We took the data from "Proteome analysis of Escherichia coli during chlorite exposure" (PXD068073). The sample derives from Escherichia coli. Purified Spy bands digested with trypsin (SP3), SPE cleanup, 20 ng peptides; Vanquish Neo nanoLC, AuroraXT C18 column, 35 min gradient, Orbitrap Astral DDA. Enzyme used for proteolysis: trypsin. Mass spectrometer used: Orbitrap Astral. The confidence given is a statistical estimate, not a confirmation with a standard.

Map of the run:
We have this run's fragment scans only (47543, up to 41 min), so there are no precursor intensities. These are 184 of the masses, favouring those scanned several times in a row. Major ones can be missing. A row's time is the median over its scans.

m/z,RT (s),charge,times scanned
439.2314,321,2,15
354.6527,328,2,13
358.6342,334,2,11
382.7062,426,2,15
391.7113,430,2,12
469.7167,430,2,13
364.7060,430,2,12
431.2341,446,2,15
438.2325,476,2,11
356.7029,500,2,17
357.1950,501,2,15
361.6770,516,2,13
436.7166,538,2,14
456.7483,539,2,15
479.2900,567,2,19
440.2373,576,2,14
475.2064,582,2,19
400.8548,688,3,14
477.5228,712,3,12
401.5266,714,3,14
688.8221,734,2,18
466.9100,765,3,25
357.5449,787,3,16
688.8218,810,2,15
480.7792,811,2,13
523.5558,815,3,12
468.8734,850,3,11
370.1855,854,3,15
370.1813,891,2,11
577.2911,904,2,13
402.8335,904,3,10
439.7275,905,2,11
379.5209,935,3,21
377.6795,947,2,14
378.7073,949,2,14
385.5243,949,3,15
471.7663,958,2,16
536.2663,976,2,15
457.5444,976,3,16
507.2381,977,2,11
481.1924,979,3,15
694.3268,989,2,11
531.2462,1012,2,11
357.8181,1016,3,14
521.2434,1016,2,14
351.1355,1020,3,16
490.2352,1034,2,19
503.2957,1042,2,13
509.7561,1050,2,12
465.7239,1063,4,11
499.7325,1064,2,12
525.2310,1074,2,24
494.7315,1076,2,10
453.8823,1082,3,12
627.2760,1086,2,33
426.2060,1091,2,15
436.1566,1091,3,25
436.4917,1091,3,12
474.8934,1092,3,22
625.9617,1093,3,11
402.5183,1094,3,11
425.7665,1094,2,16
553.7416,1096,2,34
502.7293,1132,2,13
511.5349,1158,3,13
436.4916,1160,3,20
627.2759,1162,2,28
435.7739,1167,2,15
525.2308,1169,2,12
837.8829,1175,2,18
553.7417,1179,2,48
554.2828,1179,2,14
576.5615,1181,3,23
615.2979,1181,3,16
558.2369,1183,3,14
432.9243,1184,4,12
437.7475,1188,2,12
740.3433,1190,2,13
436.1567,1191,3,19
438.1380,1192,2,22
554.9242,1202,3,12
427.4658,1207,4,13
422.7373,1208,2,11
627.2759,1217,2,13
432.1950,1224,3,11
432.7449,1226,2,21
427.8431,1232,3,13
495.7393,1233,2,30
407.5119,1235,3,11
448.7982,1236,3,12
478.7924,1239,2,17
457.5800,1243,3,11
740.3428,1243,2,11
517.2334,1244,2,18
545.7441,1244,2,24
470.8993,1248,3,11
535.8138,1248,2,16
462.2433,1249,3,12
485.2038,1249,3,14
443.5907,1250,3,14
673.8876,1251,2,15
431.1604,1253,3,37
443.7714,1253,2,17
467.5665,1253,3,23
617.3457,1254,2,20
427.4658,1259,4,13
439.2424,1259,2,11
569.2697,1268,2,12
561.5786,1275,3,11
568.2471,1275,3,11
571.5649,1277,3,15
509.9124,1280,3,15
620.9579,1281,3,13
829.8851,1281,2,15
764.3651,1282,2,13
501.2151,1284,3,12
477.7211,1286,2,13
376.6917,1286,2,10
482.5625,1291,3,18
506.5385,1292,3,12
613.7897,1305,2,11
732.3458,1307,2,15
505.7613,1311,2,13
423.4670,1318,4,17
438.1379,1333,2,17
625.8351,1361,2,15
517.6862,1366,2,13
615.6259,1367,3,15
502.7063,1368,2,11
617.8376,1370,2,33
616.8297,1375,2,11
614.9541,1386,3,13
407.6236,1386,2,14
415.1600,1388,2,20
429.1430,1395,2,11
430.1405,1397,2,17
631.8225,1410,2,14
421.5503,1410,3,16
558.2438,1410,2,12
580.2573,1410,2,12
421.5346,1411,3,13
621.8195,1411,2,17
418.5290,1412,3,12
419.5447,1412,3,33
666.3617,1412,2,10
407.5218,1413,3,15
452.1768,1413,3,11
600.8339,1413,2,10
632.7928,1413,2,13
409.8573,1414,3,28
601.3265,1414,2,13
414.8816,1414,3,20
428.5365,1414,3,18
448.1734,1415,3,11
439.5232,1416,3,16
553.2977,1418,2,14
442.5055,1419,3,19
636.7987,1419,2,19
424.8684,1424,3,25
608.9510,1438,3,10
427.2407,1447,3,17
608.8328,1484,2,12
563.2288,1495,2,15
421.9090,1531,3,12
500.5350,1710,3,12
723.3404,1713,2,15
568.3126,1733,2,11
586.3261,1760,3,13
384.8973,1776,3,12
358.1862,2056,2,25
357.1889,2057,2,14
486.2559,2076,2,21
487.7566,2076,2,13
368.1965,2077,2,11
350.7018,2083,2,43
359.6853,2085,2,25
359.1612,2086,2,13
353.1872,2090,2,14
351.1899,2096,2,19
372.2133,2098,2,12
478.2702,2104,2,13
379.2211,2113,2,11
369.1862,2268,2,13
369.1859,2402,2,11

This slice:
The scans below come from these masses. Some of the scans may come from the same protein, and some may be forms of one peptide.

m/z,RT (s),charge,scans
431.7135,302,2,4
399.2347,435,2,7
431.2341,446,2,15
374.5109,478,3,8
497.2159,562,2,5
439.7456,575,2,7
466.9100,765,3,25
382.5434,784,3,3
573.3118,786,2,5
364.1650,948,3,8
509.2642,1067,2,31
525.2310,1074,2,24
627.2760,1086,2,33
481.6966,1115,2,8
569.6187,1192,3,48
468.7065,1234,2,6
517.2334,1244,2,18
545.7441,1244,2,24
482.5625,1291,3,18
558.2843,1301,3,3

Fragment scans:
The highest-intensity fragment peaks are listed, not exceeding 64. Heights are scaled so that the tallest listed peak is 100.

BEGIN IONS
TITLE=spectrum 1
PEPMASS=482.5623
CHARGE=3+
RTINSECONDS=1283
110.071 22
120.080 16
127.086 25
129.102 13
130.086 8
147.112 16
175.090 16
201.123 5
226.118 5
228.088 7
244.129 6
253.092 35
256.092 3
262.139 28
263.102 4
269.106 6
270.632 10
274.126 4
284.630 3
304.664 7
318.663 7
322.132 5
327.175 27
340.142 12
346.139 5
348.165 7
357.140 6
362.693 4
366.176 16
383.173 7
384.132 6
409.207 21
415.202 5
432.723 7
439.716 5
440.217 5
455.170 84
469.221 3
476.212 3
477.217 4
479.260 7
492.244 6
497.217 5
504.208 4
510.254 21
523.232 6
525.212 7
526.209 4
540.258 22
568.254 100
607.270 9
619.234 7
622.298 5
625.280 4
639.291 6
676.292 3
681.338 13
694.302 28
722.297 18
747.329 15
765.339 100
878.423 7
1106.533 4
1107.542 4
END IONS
Possible peptides: none found

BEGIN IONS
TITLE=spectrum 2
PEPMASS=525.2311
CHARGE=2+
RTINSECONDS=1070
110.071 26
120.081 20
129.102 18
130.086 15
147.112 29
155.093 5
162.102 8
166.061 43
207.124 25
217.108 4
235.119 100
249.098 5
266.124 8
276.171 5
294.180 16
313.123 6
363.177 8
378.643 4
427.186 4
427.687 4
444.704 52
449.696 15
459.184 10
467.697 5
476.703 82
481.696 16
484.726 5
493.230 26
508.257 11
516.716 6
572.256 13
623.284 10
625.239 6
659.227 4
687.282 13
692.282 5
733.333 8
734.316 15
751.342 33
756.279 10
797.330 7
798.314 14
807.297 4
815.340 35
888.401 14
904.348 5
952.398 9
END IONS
Possible peptides: {"PHQDM[Oxidation]MFK": "90%", "PHQDMM[Oxidation]FK": "5%"}
Too few site-determining ions to place the modification firmly.
Source protein: Periplasmic chaperone Spy (spy, P77754)
What each peak is, assuming the first: y1 at 147.112, y2 at 294.180, y4 at 572.256, y5 at 687.282, y6 at 815.340, y7 at 952.398, y7++ at 476.703, b2 at 235.119, b3 at 363.177, b5 at 625.239, b5++ at 313.123, b6 at 756.279, b6++ at 378.643, y1-H2O at 129.102, y1-NH3 at 130.086, y2-H2O at 276.171, y4-CH4SO at 508.257, y5-CH4SO at 623.284, y6-CH4SO at 751.342, y6-H2O at 797.330, y6-NH3 at 798.314, y7-CH4SO at 888.401, y7-CH4SO++ at 444.704, y7-H2O++ at 467.697, b2-H2O at 217.108, b6-CH4SO at 692.282, a2 at 207.124, prec-CH4SO++ at 493.230, prec-NH3++ at 516.716, int(HQ) at 266.124, imm H at 110.071, imm F at 120.081

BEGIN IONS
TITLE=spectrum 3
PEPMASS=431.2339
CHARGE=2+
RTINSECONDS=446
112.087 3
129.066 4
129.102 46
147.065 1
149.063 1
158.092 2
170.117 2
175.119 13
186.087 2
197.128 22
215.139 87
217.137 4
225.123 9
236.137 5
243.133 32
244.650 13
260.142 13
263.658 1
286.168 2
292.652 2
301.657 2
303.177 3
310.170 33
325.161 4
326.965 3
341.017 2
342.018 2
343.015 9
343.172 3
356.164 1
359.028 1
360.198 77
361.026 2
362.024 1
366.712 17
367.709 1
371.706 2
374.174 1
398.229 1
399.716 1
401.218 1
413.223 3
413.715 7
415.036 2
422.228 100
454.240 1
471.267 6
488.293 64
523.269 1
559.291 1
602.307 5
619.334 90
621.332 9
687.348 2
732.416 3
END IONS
Possible peptides: {"EIMKGQR": "99%"}
Source protein: Periplasmic chaperone Spy (spy, P77754)
What each peak is: y1 at 175.119, y2 at 303.177, y3 at 360.198, y4 at 488.293, y4++ at 244.650, y5 at 619.334, y5++ at 310.170, y6 at 732.416, y6++ at 366.712, b2 at 243.133, b3 at 374.174, b5 at 559.291, b6 at 687.348, y1-NH3 at 158.092, y3-NH3 at 343.172, y4-NH3 at 471.267, y4-NH3++ at 236.137, y5-NH3 at 602.307, y5-NH3++ at 301.657, b2-H2O at 225.123, b3-H2O at 356.164, a2 at 215.139, prec-H2O++ at 422.228, int(GQ) at 186.087, int(MK) at 260.142, imm R-NH3 at 112.087

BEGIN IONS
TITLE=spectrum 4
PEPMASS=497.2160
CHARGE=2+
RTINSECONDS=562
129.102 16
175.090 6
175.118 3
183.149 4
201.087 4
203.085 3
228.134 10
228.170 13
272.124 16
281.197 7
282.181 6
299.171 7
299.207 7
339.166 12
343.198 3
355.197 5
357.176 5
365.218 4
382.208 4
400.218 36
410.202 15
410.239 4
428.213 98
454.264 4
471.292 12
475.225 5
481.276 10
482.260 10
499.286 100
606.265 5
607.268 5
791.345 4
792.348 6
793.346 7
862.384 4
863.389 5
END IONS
Possible peptides: {"MAGQMGNER": "90%"}
Source protein: Large ribosomal subunit protein uL3 (rplC, P60440)
What each peak is: y1 at 175.118, y4 at 475.225, y5 at 606.265, y7 at 791.345, y8 at 862.384, b2 at 203.085, a2 at 175.090

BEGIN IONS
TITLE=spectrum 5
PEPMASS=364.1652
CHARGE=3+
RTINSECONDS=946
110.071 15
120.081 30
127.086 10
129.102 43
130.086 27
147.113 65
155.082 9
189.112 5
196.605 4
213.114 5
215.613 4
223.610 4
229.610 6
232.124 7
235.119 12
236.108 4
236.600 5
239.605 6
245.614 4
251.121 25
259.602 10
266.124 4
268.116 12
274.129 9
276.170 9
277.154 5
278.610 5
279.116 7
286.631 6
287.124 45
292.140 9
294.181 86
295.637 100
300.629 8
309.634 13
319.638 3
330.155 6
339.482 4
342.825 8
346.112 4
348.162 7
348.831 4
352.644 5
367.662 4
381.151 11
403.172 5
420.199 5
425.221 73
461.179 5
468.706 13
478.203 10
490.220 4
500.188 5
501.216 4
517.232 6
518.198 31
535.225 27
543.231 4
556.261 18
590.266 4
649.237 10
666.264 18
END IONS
Compared with scan 2, the neutral mass is about 41.03 Da heavier. Shared peaks include that scan's y1 and y2. Shifted by that mass: scan 2's b5 to 666.264 (b6 here).
Possible peptides: {"GPHQDMMFK": "99%"}
Source protein: Periplasmic chaperone Spy (spy, P77754)
What each peak is: y1 at 147.113, y2 at 294.181, y3 at 425.221, y3++ at 213.114, y4 at 556.261, y7++ at 468.706, y8++ at 517.232, b2 at 155.082, b3 at 292.140, b4 at 420.199, b5 at 535.225, b5++ at 268.116, b6 at 666.264, y1-H2O at 129.102, y1-NH3 at 130.086, y2-H2O at 276.170, y2-NH3 at 277.154, b3-H2O at 274.129, b4-NH3 at 403.172, b5-NH3 at 518.198, b5-NH3++ at 259.602, b6-NH3 at 649.237, a2 at 127.086, int(PH) at 235.119, int(MF-CO) at 251.121, int(HQ) at 266.124, int(MF) at 279.116, int(HQD) at 381.151, int(PHQD) at 478.203, imm H at 110.071, imm F at 120.081

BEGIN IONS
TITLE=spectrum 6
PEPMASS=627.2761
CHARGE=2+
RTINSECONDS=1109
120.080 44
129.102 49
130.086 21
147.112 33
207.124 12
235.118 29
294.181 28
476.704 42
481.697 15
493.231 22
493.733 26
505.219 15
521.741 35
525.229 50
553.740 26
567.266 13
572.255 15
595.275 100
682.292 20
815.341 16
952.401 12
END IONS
Compared with scan 2, the neutral mass is about 204.09 Da heavier. Shared peaks include that scan's y1, y2, y4, y6, y7 and y7++. Shifted by that mass: scan 2's b3 to 567.266 (b5 here).
Possible peptides: {"FGPHQDM[Oxidation]MFK": "55%", "FGPHQDMM[Oxidation]FK": "40%"}
Too few site-determining ions to place the modification firmly.
Source protein: Periplasmic chaperone Spy (spy, P77754)
What each peak is, assuming the first: y1 at 147.112, y2 at 294.181, y4 at 572.255, y6 at 815.341, y7 at 952.401, y7++ at 476.704, y8++ at 525.229, y9++ at 553.740, b5 at 567.266, b6 at 682.292, y1-H2O at 129.102, y1-NH3 at 130.086, y8-CH4SO++ at 493.231, y9-CH4SO++ at 521.741, prec-CH4SO++ at 595.275, int(PH-CO) at 207.124, int(PH) at 235.118, imm F at 120.080, y8-CH4SO++ iso1 at 493.733

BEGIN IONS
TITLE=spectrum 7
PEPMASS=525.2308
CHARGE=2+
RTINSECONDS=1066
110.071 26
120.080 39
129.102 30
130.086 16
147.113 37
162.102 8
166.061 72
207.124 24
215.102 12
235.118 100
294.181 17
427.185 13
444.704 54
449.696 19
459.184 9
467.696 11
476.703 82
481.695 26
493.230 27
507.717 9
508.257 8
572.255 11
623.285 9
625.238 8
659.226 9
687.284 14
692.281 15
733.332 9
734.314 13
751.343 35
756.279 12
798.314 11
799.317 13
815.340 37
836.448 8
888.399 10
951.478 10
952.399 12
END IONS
The same precursor as scan 2 and at about the same time. Recurring here: that scan's b6, y1, y2, y4, y5, y6, y7 and y7++.
Possible peptides: {"PHQDM[Oxidation]MFK": "85%", "PHQDMM[Oxidation]FK": "15%"}
Too few site-determining ions to place the modification firmly.
Source protein: Periplasmic chaperone Spy (spy, P77754)
What each peak is, assuming the first: y1 at 147.113, y2 at 294.181, y4 at 572.255, y5 at 687.284, y6 at 815.340, y7 at 952.399, y7++ at 476.703, b2 at 235.118, b5 at 625.238, b6 at 756.279, y1-H2O at 129.102, y1-NH3 at 130.086, y4-CH4SO at 508.257, y5-CH4SO at 623.285, y6-CH4SO at 751.343, y6-NH3 at 798.314, y7-CH4SO at 888.399, y7-CH4SO++ at 444.704, y7-H2O++ at 467.696, b6-CH4SO at 692.281, a2 at 207.124, prec-CH4SO++ at 493.230, imm H at 110.071, imm F at 120.080

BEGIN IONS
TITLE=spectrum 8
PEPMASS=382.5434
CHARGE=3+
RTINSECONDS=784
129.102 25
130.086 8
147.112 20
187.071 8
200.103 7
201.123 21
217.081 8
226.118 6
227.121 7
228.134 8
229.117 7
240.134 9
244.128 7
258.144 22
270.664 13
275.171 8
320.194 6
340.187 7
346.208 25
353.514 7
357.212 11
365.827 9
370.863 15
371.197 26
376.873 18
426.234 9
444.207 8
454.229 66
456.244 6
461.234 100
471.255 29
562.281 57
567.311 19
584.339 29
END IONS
Possible peptides: {"KDLNLTDAQK": "99%"}
Source protein: Periplasmic chaperone Spy (spy, P77754)
What each peak is: y1 at 147.112, y2 at 275.171, y3 at 346.208, y4 at 461.234, y5 at 562.281, b2 at 244.128, b3 at 357.212, b4 at 471.255, b5 at 584.339, y1-H2O at 129.102, y1-NH3 at 130.086, y2-NH3 at 258.144, y4-NH3 at 444.207, b2-H2O at 226.118, b3-NH3 at 340.187, b4-NH3 at 454.229, b5-NH3 at 567.311, int(DA) at 187.071, int(AQ) at 200.103, int(DL-CO) at 201.123, int(TD) at 217.081, int(LN) at 228.134, int(DL) at 229.117, int(DLNL) at 456.244

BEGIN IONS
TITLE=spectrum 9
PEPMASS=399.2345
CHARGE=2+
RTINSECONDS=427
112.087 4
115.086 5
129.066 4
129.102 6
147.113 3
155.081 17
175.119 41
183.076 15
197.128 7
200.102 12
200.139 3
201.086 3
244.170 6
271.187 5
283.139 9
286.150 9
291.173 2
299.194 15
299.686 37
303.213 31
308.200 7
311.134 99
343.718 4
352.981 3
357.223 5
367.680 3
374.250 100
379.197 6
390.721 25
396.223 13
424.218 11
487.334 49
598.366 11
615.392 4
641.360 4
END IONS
Possible peptides: {"AQE[Dehydrated]IARK": "90%"}
Source protein: Formate-dependent phosphoribosylglycinamide formyltransferase (purT, Q8XCJ9)
What each peak is: y1 at 147.113, y2 at 303.213, y3 at 374.250, y4 at 487.334, y4++ at 244.170, y5 at 598.366, y5++ at 299.686, b2 at 200.102, b3 at 311.134, b4 at 424.218, y1-H2O at 129.102, y3-NH3 at 357.223, y5-NH3++ at 291.173, b2-NH3 at 183.076, a3 at 283.139, a4 at 396.223, prec-NH3++ at 390.721, imm R-NH3 at 112.087

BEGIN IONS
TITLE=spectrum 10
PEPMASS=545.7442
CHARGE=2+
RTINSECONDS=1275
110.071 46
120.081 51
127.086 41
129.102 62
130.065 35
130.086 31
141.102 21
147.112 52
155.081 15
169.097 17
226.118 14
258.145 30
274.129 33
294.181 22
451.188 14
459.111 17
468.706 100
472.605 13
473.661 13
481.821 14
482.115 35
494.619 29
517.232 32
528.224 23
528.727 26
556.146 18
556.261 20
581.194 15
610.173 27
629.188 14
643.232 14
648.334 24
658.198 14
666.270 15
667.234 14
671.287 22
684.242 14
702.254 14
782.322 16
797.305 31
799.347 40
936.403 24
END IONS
The same neutral mass as scan 5, at another charge, but 5 min later. The peaks in common include that scan's b2, b6, y1, y2, y4, y7++ and y8++.
Possible peptides: {"GPHQDMMFK": "99%"}
Source protein: Periplasmic chaperone Spy (spy, P77754)
What each peak is: y1 at 147.112, y2 at 294.181, y4 at 556.261, y5 at 671.287, y6 at 799.347, y7 at 936.403, y7++ at 468.706, y8++ at 517.232, b2 at 155.081, b6 at 666.270, b7 at 797.305, y1-H2O at 129.102, y1-NH3 at 130.086, y6-NH3 at 782.322, b3-H2O at 274.129, a2 at 127.086, imm H at 110.071, imm F at 120.081

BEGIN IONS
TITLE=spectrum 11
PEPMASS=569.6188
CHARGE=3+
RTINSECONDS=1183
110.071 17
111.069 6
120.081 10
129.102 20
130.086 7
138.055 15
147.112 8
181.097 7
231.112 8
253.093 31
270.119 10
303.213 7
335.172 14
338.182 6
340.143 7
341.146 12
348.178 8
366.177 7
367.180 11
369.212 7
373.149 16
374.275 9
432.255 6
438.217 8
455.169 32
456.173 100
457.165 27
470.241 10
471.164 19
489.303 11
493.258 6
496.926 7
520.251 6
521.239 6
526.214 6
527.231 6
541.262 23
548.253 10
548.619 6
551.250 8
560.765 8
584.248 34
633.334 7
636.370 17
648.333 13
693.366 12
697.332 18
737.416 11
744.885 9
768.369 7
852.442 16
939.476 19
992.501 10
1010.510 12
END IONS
Possible peptides: {"AM[Oxidation]HDIIASDTFDKVK": "99%"}
Source protein: Periplasmic chaperone Spy (spy, P77754)
What each peak is: y1 at 147.112, y3 at 374.275, y4 at 489.303, y5 at 636.370, y6 at 737.416, y6++ at 369.212, y7 at 852.442, y8 at 939.476, y8++ at 470.241, y9 at 1010.510, y13++ at 744.885, y13+++ at 496.926, b4 at 471.164, b5 at 584.248, b6 at 697.332, b7 at 768.369, y1-H2O at 129.102, y1-NH3 at 130.086, y9-H2O at 992.501, b5-CH4SO at 520.251, b6-CH4SO at 633.334, b10-H2O++ at 527.231, int(HDI) at 366.177, imm H at 110.071, imm F at 120.081

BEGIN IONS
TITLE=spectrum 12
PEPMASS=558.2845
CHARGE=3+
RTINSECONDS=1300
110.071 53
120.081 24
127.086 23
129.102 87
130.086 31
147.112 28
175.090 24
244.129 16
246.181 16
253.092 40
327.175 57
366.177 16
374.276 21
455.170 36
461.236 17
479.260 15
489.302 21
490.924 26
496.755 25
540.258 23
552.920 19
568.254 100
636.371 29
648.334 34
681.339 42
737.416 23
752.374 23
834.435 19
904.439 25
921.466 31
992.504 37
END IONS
Relative to scan 11, the neutral mass is about 34.00 Da lighter. Shared peaks include scan 11's y1, y3, y4, y5 and y6.
Possible peptides: {"AMHDIIASD[Dehydrated]TFDKVK": "70%", "AMHDIIAS[Dehydrated]DTFDKVK": "15%"}
Too few site-determining ions to place the modification firmly.
Source protein: Periplasmic chaperone Spy (spy, P77754)
What each peak is, assuming the first: y1 at 147.112, y2 at 246.181, y3 at 374.276, y4 at 489.302, y5 at 636.371, y6 at 737.416, y7 at 834.435, y8 at 921.466, y8++ at 461.236, y9 at 992.504, y9++ at 496.755, y13+++ at 490.924, b4 at 455.170, b5 at 568.254, b6 at 681.339, b7 at 752.374, y1-H2O at 129.102, y1-NH3 at 130.086, y8-NH3 at 904.439, a2 at 175.090, a5 at 540.258, int(DK) at 244.129, int(HD) at 253.092, int(HDI) at 366.177, int(HDII) at 479.260, imm H at 110.071, imm F at 120.081

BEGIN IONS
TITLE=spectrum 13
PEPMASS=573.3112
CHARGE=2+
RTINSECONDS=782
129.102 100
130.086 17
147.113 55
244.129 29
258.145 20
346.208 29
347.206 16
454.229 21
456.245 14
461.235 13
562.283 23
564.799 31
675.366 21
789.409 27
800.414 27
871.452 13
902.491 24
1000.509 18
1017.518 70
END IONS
Same neutral mass as scan 8, at another charge and at about the same time. Recurring here: that scan's b2, y1, y3, y4 and y5.
Possible peptides: {"KDLNLTDAQK": "99%"}
Source protein: Periplasmic chaperone Spy (spy, P77754)
What each peak is: y1 at 147.113, y3 at 346.208, y4 at 461.235, y5 at 562.283, y6 at 675.366, y7 at 789.409, y8 at 902.491, y9 at 1017.518, b2 at 244.129, b7 at 800.414, b8 at 871.452, y1-H2O at 129.102, y1-NH3 at 130.086, y2-NH3 at 258.145, b4-NH3 at 454.229, prec-NH3++ at 564.799, int(DLNL) at 456.245

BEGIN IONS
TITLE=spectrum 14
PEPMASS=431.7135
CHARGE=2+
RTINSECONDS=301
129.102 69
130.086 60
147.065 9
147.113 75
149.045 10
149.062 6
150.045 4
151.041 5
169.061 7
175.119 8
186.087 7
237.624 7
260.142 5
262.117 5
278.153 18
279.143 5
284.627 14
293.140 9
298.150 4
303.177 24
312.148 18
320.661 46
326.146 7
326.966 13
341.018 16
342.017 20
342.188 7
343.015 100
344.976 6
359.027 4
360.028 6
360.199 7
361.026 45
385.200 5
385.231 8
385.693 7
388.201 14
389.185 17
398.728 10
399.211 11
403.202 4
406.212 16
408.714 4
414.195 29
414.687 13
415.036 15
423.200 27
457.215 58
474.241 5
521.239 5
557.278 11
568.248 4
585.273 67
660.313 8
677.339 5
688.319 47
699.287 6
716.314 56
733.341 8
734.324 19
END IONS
Possible peptides: {"GQRDQMK": "99%"}
Source protein: Periplasmic chaperone Spy (spy, P77754)
What each peak is: y1 at 147.113, y2 at 278.153, y3 at 406.212, y4 at 521.239, y5 at 677.339, y6++ at 403.202, b2 at 186.087, b3 at 342.188, b4 at 457.215, b5 at 585.273, b5++ at 293.140, b6 at 716.314, y1-H2O at 129.102, y1-NH3 at 130.086, y2-H2O at 260.142, y3-H2O at 388.201, y3-NH3 at 389.185, y5-NH3 at 660.313, b2-NH3 at 169.061, b5-NH3 at 568.248, b5-NH3++ at 284.627, b6-NH3 at 699.287, a5 at 557.278, a6 at 688.319, prec-NH3++ at 423.200

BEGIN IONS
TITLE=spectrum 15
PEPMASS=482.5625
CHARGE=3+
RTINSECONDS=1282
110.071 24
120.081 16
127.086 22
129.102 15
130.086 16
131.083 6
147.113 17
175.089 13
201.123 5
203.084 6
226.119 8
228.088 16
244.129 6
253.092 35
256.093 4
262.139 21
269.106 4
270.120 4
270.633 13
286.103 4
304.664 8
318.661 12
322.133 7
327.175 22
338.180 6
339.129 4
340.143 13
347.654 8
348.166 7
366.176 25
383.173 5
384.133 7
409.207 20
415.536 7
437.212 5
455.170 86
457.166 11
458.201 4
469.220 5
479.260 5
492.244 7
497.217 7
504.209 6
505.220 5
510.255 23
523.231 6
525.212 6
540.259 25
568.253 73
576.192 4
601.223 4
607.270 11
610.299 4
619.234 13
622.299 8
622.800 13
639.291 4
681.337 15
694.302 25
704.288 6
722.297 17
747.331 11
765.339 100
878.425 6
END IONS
Possible peptides: {"AMHDIIASD[Dehydrated]TFDK": "55%", "AMHDIIAS[Dehydrated]DTFDK": "20%", "AMHDIIASDT[Dehydrated]FDK": "15%"}
Too few site-determining ions to place the modification firmly.
Source protein: Periplasmic chaperone Spy (spy, P77754)
What each peak is, assuming the first: y1 at 147.113, y2 at 262.139, y3 at 409.207, y4 at 510.255, y5 at 607.270, y6 at 694.302, y6++ at 347.654, y7 at 765.339, y7++ at 383.173, y8 at 878.425, y11++ at 622.299, b2 at 203.084, b3 at 340.143, b4 at 455.170, b4++ at 228.088, b5 at 568.253, b6 at 681.337, y1-H2O at 129.102, y1-NH3 at 130.086, y2-H2O at 244.129, y4-H2O at 492.244, y7-H2O at 747.331, b3-H2O at 322.133, a2 at 175.089, a5 at 540.259, int(HD) at 253.092, int(ASD[Dehydrated]) at 256.093, int(MH) at 269.106, int(SD[Dehydrated]T) at 286.103, int(HDI) at 366.176, int(MHD) at 384.133, int(HDII) at 479.260, int(MHDI) at 497.217, imm H at 110.071, imm F at 120.081

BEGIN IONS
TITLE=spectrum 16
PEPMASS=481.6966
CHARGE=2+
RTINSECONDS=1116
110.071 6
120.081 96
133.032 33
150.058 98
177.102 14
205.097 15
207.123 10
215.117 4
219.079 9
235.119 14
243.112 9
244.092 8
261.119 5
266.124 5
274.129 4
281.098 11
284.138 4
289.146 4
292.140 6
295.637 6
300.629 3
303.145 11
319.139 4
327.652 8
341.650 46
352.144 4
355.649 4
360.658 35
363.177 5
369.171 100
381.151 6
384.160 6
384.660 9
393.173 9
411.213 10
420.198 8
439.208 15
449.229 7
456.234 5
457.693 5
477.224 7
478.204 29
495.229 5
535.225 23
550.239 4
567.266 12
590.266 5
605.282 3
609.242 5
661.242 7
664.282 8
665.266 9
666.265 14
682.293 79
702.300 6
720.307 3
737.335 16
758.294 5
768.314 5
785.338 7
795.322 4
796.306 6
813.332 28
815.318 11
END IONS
Possible peptides: {"FGPHQDMM": "99%"}
Source protein: Periplasmic chaperone Spy (spy, P77754)
What each peak is: y1 at 150.058, y2 at 281.098, y5 at 661.242, y6 at 758.294, y7 at 815.318, b2 at 205.097, b4 at 439.208, b5 at 567.266, b5++ at 284.138, b6 at 682.293, b6++ at 341.650, b7 at 813.332, b5-NH3 at 550.239, b6-H2O at 664.282, b6-NH3 at 665.266, b7-H2O at 795.322, b7-NH3 at 796.306, a2 at 177.102, a4 at 411.213, a7 at 785.338, int(PH-CO) at 207.123, int(PH) at 235.119, int(QD) at 244.092, int(HQ) at 266.124, int(GPH) at 292.140, int(PHQ) at 363.177, int(HQD) at 381.151, int(GPHQ) at 420.198, int(PHQD) at 478.204, int(PHQDM) at 609.242, imm H at 110.071, imm F at 120.081

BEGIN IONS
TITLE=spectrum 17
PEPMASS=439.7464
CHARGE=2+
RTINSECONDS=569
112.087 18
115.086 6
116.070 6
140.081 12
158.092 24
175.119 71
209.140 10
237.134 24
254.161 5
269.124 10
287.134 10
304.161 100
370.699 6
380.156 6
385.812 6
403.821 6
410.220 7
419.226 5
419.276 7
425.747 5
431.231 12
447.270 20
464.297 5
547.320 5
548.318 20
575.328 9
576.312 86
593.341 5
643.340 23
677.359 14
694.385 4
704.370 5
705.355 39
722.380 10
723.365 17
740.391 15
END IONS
Possible peptides: {"RPPLE[Dehydrated]ER": "50%", "RPPLEE[Dehydrated]R": "15%"}
Too few site-determining ions to place the modification firmly.
Source protein: Periplasmic chaperone Spy (spy, P77754), if the peptide is right
What each peak is, assuming the first: y1 at 175.119, y2 at 304.161, y6 at 722.380, b2 at 254.161, b4 at 464.297, b5 at 575.328, b6 at 704.370, y1-NH3 at 158.092, y2-NH3 at 287.134, y6-NH3 at 705.355, b2-NH3 at 237.134, b4-NH3 at 447.270, prec-NH3++ at 431.231, int(PPLE[Dehydrated]) at 419.226, imm R-NH3 at 112.087

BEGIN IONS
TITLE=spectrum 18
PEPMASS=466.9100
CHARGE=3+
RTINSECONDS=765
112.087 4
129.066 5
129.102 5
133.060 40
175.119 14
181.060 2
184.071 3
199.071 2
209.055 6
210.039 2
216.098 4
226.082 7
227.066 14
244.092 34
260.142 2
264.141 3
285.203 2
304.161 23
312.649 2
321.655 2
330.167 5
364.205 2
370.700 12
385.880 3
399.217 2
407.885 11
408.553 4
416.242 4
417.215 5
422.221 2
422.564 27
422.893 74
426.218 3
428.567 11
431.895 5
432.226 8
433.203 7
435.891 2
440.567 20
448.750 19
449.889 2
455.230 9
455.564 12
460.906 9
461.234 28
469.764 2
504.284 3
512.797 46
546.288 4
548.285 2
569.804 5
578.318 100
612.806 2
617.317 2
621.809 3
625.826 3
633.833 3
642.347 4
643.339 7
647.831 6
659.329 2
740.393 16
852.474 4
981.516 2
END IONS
Possible peptides: {"DQMKRPPLEER": "99%"}
Source protein: Periplasmic chaperone Spy (spy, P77754)
What each peak is: y1 at 175.119, y2 at 304.161, y3 at 433.203, y4 at 546.288, y5 at 643.339, y6 at 740.393, y6++ at 370.700, y7++ at 448.750, y8++ at 512.797, y9++ at 578.318, y9+++ at 385.880, y10++ at 642.347, y10+++ at 428.567, b2 at 244.092, b5 at 659.329, b5++ at 330.167, b9++ at 548.285, b10++ at 612.806, y8-NH3++ at 504.284, y9-NH3++ at 569.804, y10-NH3++ at 633.833, b2-H2O at 226.082, b2-NH3 at 227.066, b5-NH3++ at 321.655, a2 at 216.098, prec-H2O+++ at 460.906, prec-NH3+++ at 461.234, int(MK) at 260.142, int(KR) at 285.203, int(MKR) at 416.242, imm R-NH3 at 112.087

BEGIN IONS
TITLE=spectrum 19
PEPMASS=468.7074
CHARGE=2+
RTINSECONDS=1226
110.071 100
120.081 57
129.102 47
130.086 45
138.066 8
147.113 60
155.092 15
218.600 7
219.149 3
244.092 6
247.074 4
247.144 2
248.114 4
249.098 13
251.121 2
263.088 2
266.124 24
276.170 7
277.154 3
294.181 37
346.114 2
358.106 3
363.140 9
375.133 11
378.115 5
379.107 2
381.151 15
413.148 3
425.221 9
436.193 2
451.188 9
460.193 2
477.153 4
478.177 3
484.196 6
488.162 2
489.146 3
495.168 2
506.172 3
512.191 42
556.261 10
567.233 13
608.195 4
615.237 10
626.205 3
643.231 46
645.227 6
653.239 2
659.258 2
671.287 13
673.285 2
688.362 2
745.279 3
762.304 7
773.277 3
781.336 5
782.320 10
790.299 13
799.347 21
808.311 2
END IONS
Compared with scan 5, this peptide measures about 154.07 Da lighter. The peaks in common include scan 5's y1, y2, y3 and y4. Moved by the same mass: that scan's b4 to 266.124 (b2 here), b5 to 381.151 (b3 here), b6 to 512.191 (b4 here).
Possible peptides: {"HQDMMFK": "99%"}
Source protein: Periplasmic chaperone Spy (spy, P77754)
What each peak is: y1 at 147.113, y2 at 294.181, y3 at 425.221, y4 at 556.261, y5 at 671.287, y6 at 799.347, b2 at 266.124, b3 at 381.151, b4 at 512.191, b5 at 643.231, b6 at 790.299, y1-H2O at 129.102, y1-NH3 at 130.086, y2-H2O at 276.170, y2-NH3 at 277.154, y6-H2O at 781.336, y6-NH3 at 782.320, b2-H2O at 248.114, b2-NH3 at 249.098, b3-H2O at 363.140, b4-NH3 at 495.168, b5-NH3 at 626.205, b6-NH3 at 773.277, a4 at 484.196, a5 at 615.237, a6 at 762.304, prec-NH3++ at 460.193, int(QD) at 244.092, int(DM) at 247.074, int(MM) at 263.088, int(QDM) at 375.133, int(DMM) at 378.115, int(QDMM) at 506.172, imm H at 110.071, imm F at 120.081

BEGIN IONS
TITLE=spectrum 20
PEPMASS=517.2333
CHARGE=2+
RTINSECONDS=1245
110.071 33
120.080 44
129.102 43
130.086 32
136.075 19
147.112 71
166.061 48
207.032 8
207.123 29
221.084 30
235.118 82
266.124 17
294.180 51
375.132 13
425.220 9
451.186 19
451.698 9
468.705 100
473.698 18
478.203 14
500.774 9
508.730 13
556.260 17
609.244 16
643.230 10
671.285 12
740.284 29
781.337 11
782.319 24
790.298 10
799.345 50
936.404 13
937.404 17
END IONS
Relative to scan 7, the neutral mass is about 16.00 Da lighter. The peaks in common include that scan's b2, y1 and y2. Shifted by that mass: that scan's b5 to 609.244, b6 to 740.284, y4 to 556.260, y5 to 671.285, y6 to 799.345.
Possible peptides: {"PHQDMMFK": "99%"}
Source protein: Periplasmic chaperone Spy (spy, P77754)
What each peak is: y1 at 147.112, y2 at 294.180, y3 at 425.220, y4 at 556.260, y5 at 671.285, y6 at 799.345, y7 at 936.404, y7++ at 468.705, b2 at 235.118, b4 at 478.203, b5 at 609.244, b6 at 740.284, y1-H2O at 129.102, y1-NH3 at 130.086, y6-H2O at 781.337, y6-NH3 at 782.319, a2 at 207.123, int(HQ) at 266.124, int(QDM) at 375.132, imm H at 110.071, imm F at 120.080

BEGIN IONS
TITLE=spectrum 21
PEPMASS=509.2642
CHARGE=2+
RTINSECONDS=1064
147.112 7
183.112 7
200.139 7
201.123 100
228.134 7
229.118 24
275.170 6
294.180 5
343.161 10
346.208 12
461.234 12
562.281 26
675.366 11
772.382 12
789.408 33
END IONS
Compared with scan 13, this peptide measures about 128.09 Da lighter. Shared peaks include that scan's y1, y3, y4, y5, y6 and y7.
Possible peptides: {"DLNLTDAQK": "99%"}
Source protein: Periplasmic chaperone Spy (spy, P77754)
What each peak is: y1 at 147.112, y2 at 275.170, y3 at 346.208, y4 at 461.234, y5 at 562.281, y6 at 675.366, y7 at 789.408, b2 at 229.118, b3 at 343.161, y7-NH3 at 772.382, a2 at 201.123, int(LN-CO) at 200.139, int(LN) at 228.134

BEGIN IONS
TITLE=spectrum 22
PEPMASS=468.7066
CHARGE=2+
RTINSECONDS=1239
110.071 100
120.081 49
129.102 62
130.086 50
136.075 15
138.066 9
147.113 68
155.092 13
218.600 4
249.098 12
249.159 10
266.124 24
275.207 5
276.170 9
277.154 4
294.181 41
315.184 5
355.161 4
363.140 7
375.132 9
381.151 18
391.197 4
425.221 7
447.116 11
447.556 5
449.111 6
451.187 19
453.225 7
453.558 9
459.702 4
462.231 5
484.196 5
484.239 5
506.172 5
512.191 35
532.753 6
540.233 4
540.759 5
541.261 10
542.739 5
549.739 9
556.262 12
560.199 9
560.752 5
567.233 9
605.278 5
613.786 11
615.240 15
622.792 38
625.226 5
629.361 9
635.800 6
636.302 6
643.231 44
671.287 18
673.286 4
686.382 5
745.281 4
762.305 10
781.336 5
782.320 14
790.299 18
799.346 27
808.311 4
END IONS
Same precursor as scan 19 and at about the same time. The peaks in common include that scan's b5, b6, y1, y2, y3, y4, y5 and y6.
Possible peptides: {"HQDMMFK": "99%"}
Source protein: Periplasmic chaperone Spy (spy, P77754)
What each peak is: y1 at 147.113, y2 at 294.181, y3 at 425.221, y4 at 556.262, y5 at 671.287, y6 at 799.346, b2 at 266.124, b3 at 381.151, b4 at 512.191, b5 at 643.231, b6 at 790.299, y1-H2O at 129.102, y1-NH3 at 130.086, y2-H2O at 276.170, y2-NH3 at 277.154, y6-H2O at 781.336, y6-NH3 at 782.320, b2-NH3 at 249.098, b3-H2O at 363.140, b5-H2O at 625.226, a4 at 484.196, a5 at 615.240, a6 at 762.305, prec-H2O++ at 459.702, int(QDM) at 375.132, int(QDMM) at 506.172, imm H at 110.071, imm F at 120.081

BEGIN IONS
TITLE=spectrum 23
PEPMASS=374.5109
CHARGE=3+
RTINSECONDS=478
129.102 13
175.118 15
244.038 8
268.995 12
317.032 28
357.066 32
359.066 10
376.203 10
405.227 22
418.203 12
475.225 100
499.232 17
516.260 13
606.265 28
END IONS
Against scan 4, the neutral mass is about 128.09 Da heavier. The peaks in common include that scan's y1, y4 and y5.
Possible peptides: {"KMAGQMGNER": "90%"}
Source protein: Large ribosomal subunit protein uL3 (rplC, P60440)
What each peak is: y1 at 175.118, y3 at 418.203, y4 at 475.225, y5 at 606.265, b5 at 516.260, b5-NH3 at 499.232

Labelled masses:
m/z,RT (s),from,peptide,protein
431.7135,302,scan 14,GQRDQMK,spy
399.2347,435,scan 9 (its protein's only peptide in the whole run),AQE[Dehydrated]IARK,purT (rests on one peptide)
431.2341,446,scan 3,EIMKGQR,spy
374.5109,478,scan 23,KMAGQMGNER,rplC
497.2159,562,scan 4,MAGQMGNER,rplC
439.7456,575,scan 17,RPPLE[Dehydrated]ER (uncertain),"spy, if the peptide is right"
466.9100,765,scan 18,DQMKRPPLEER,spy
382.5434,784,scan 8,KDLNLTDAQK,spy
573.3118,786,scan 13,KDLNLTDAQK,spy
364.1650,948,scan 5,GPHQDMMFK,spy
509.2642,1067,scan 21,DLNLTDAQK,spy
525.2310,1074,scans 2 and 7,PHQDM[Oxidation]MFK (site uncertain),spy
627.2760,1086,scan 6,FGPHQDM[Oxidation]MFK (site uncertain),spy
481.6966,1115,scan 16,FGPHQDMM,spy
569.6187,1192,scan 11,AM[Oxidation]HDIIASDTFDKVK,spy
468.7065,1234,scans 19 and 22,HQDMMFK,spy
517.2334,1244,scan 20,PHQDMMFK,spy
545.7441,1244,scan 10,GPHQDMMFK,spy
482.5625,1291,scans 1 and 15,AMHDIIASD[Dehydrated]TFDK (site uncertain),spy
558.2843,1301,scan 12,AMHDIIASD[Dehydrated]TFDKVK (site uncertain),spy

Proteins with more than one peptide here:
- Scans 2, 3, 5, 6, 7, 8, 10, 11, 12, 13, 14, 15, 16, 18, 19, 20, 21 and 22: 12 peptides of Periplasmic chaperone Spy (spy, P77754). These scans cover residues 44-62, 67-84 and 86-100 of its 161 residues. Scan 17 may belong here too.
- Scans 4 and 23: 2 peptides of Large ribosomal subunit protein uL3 (rplC, P60440). These scans cover residues 160-169 of its 209 residues.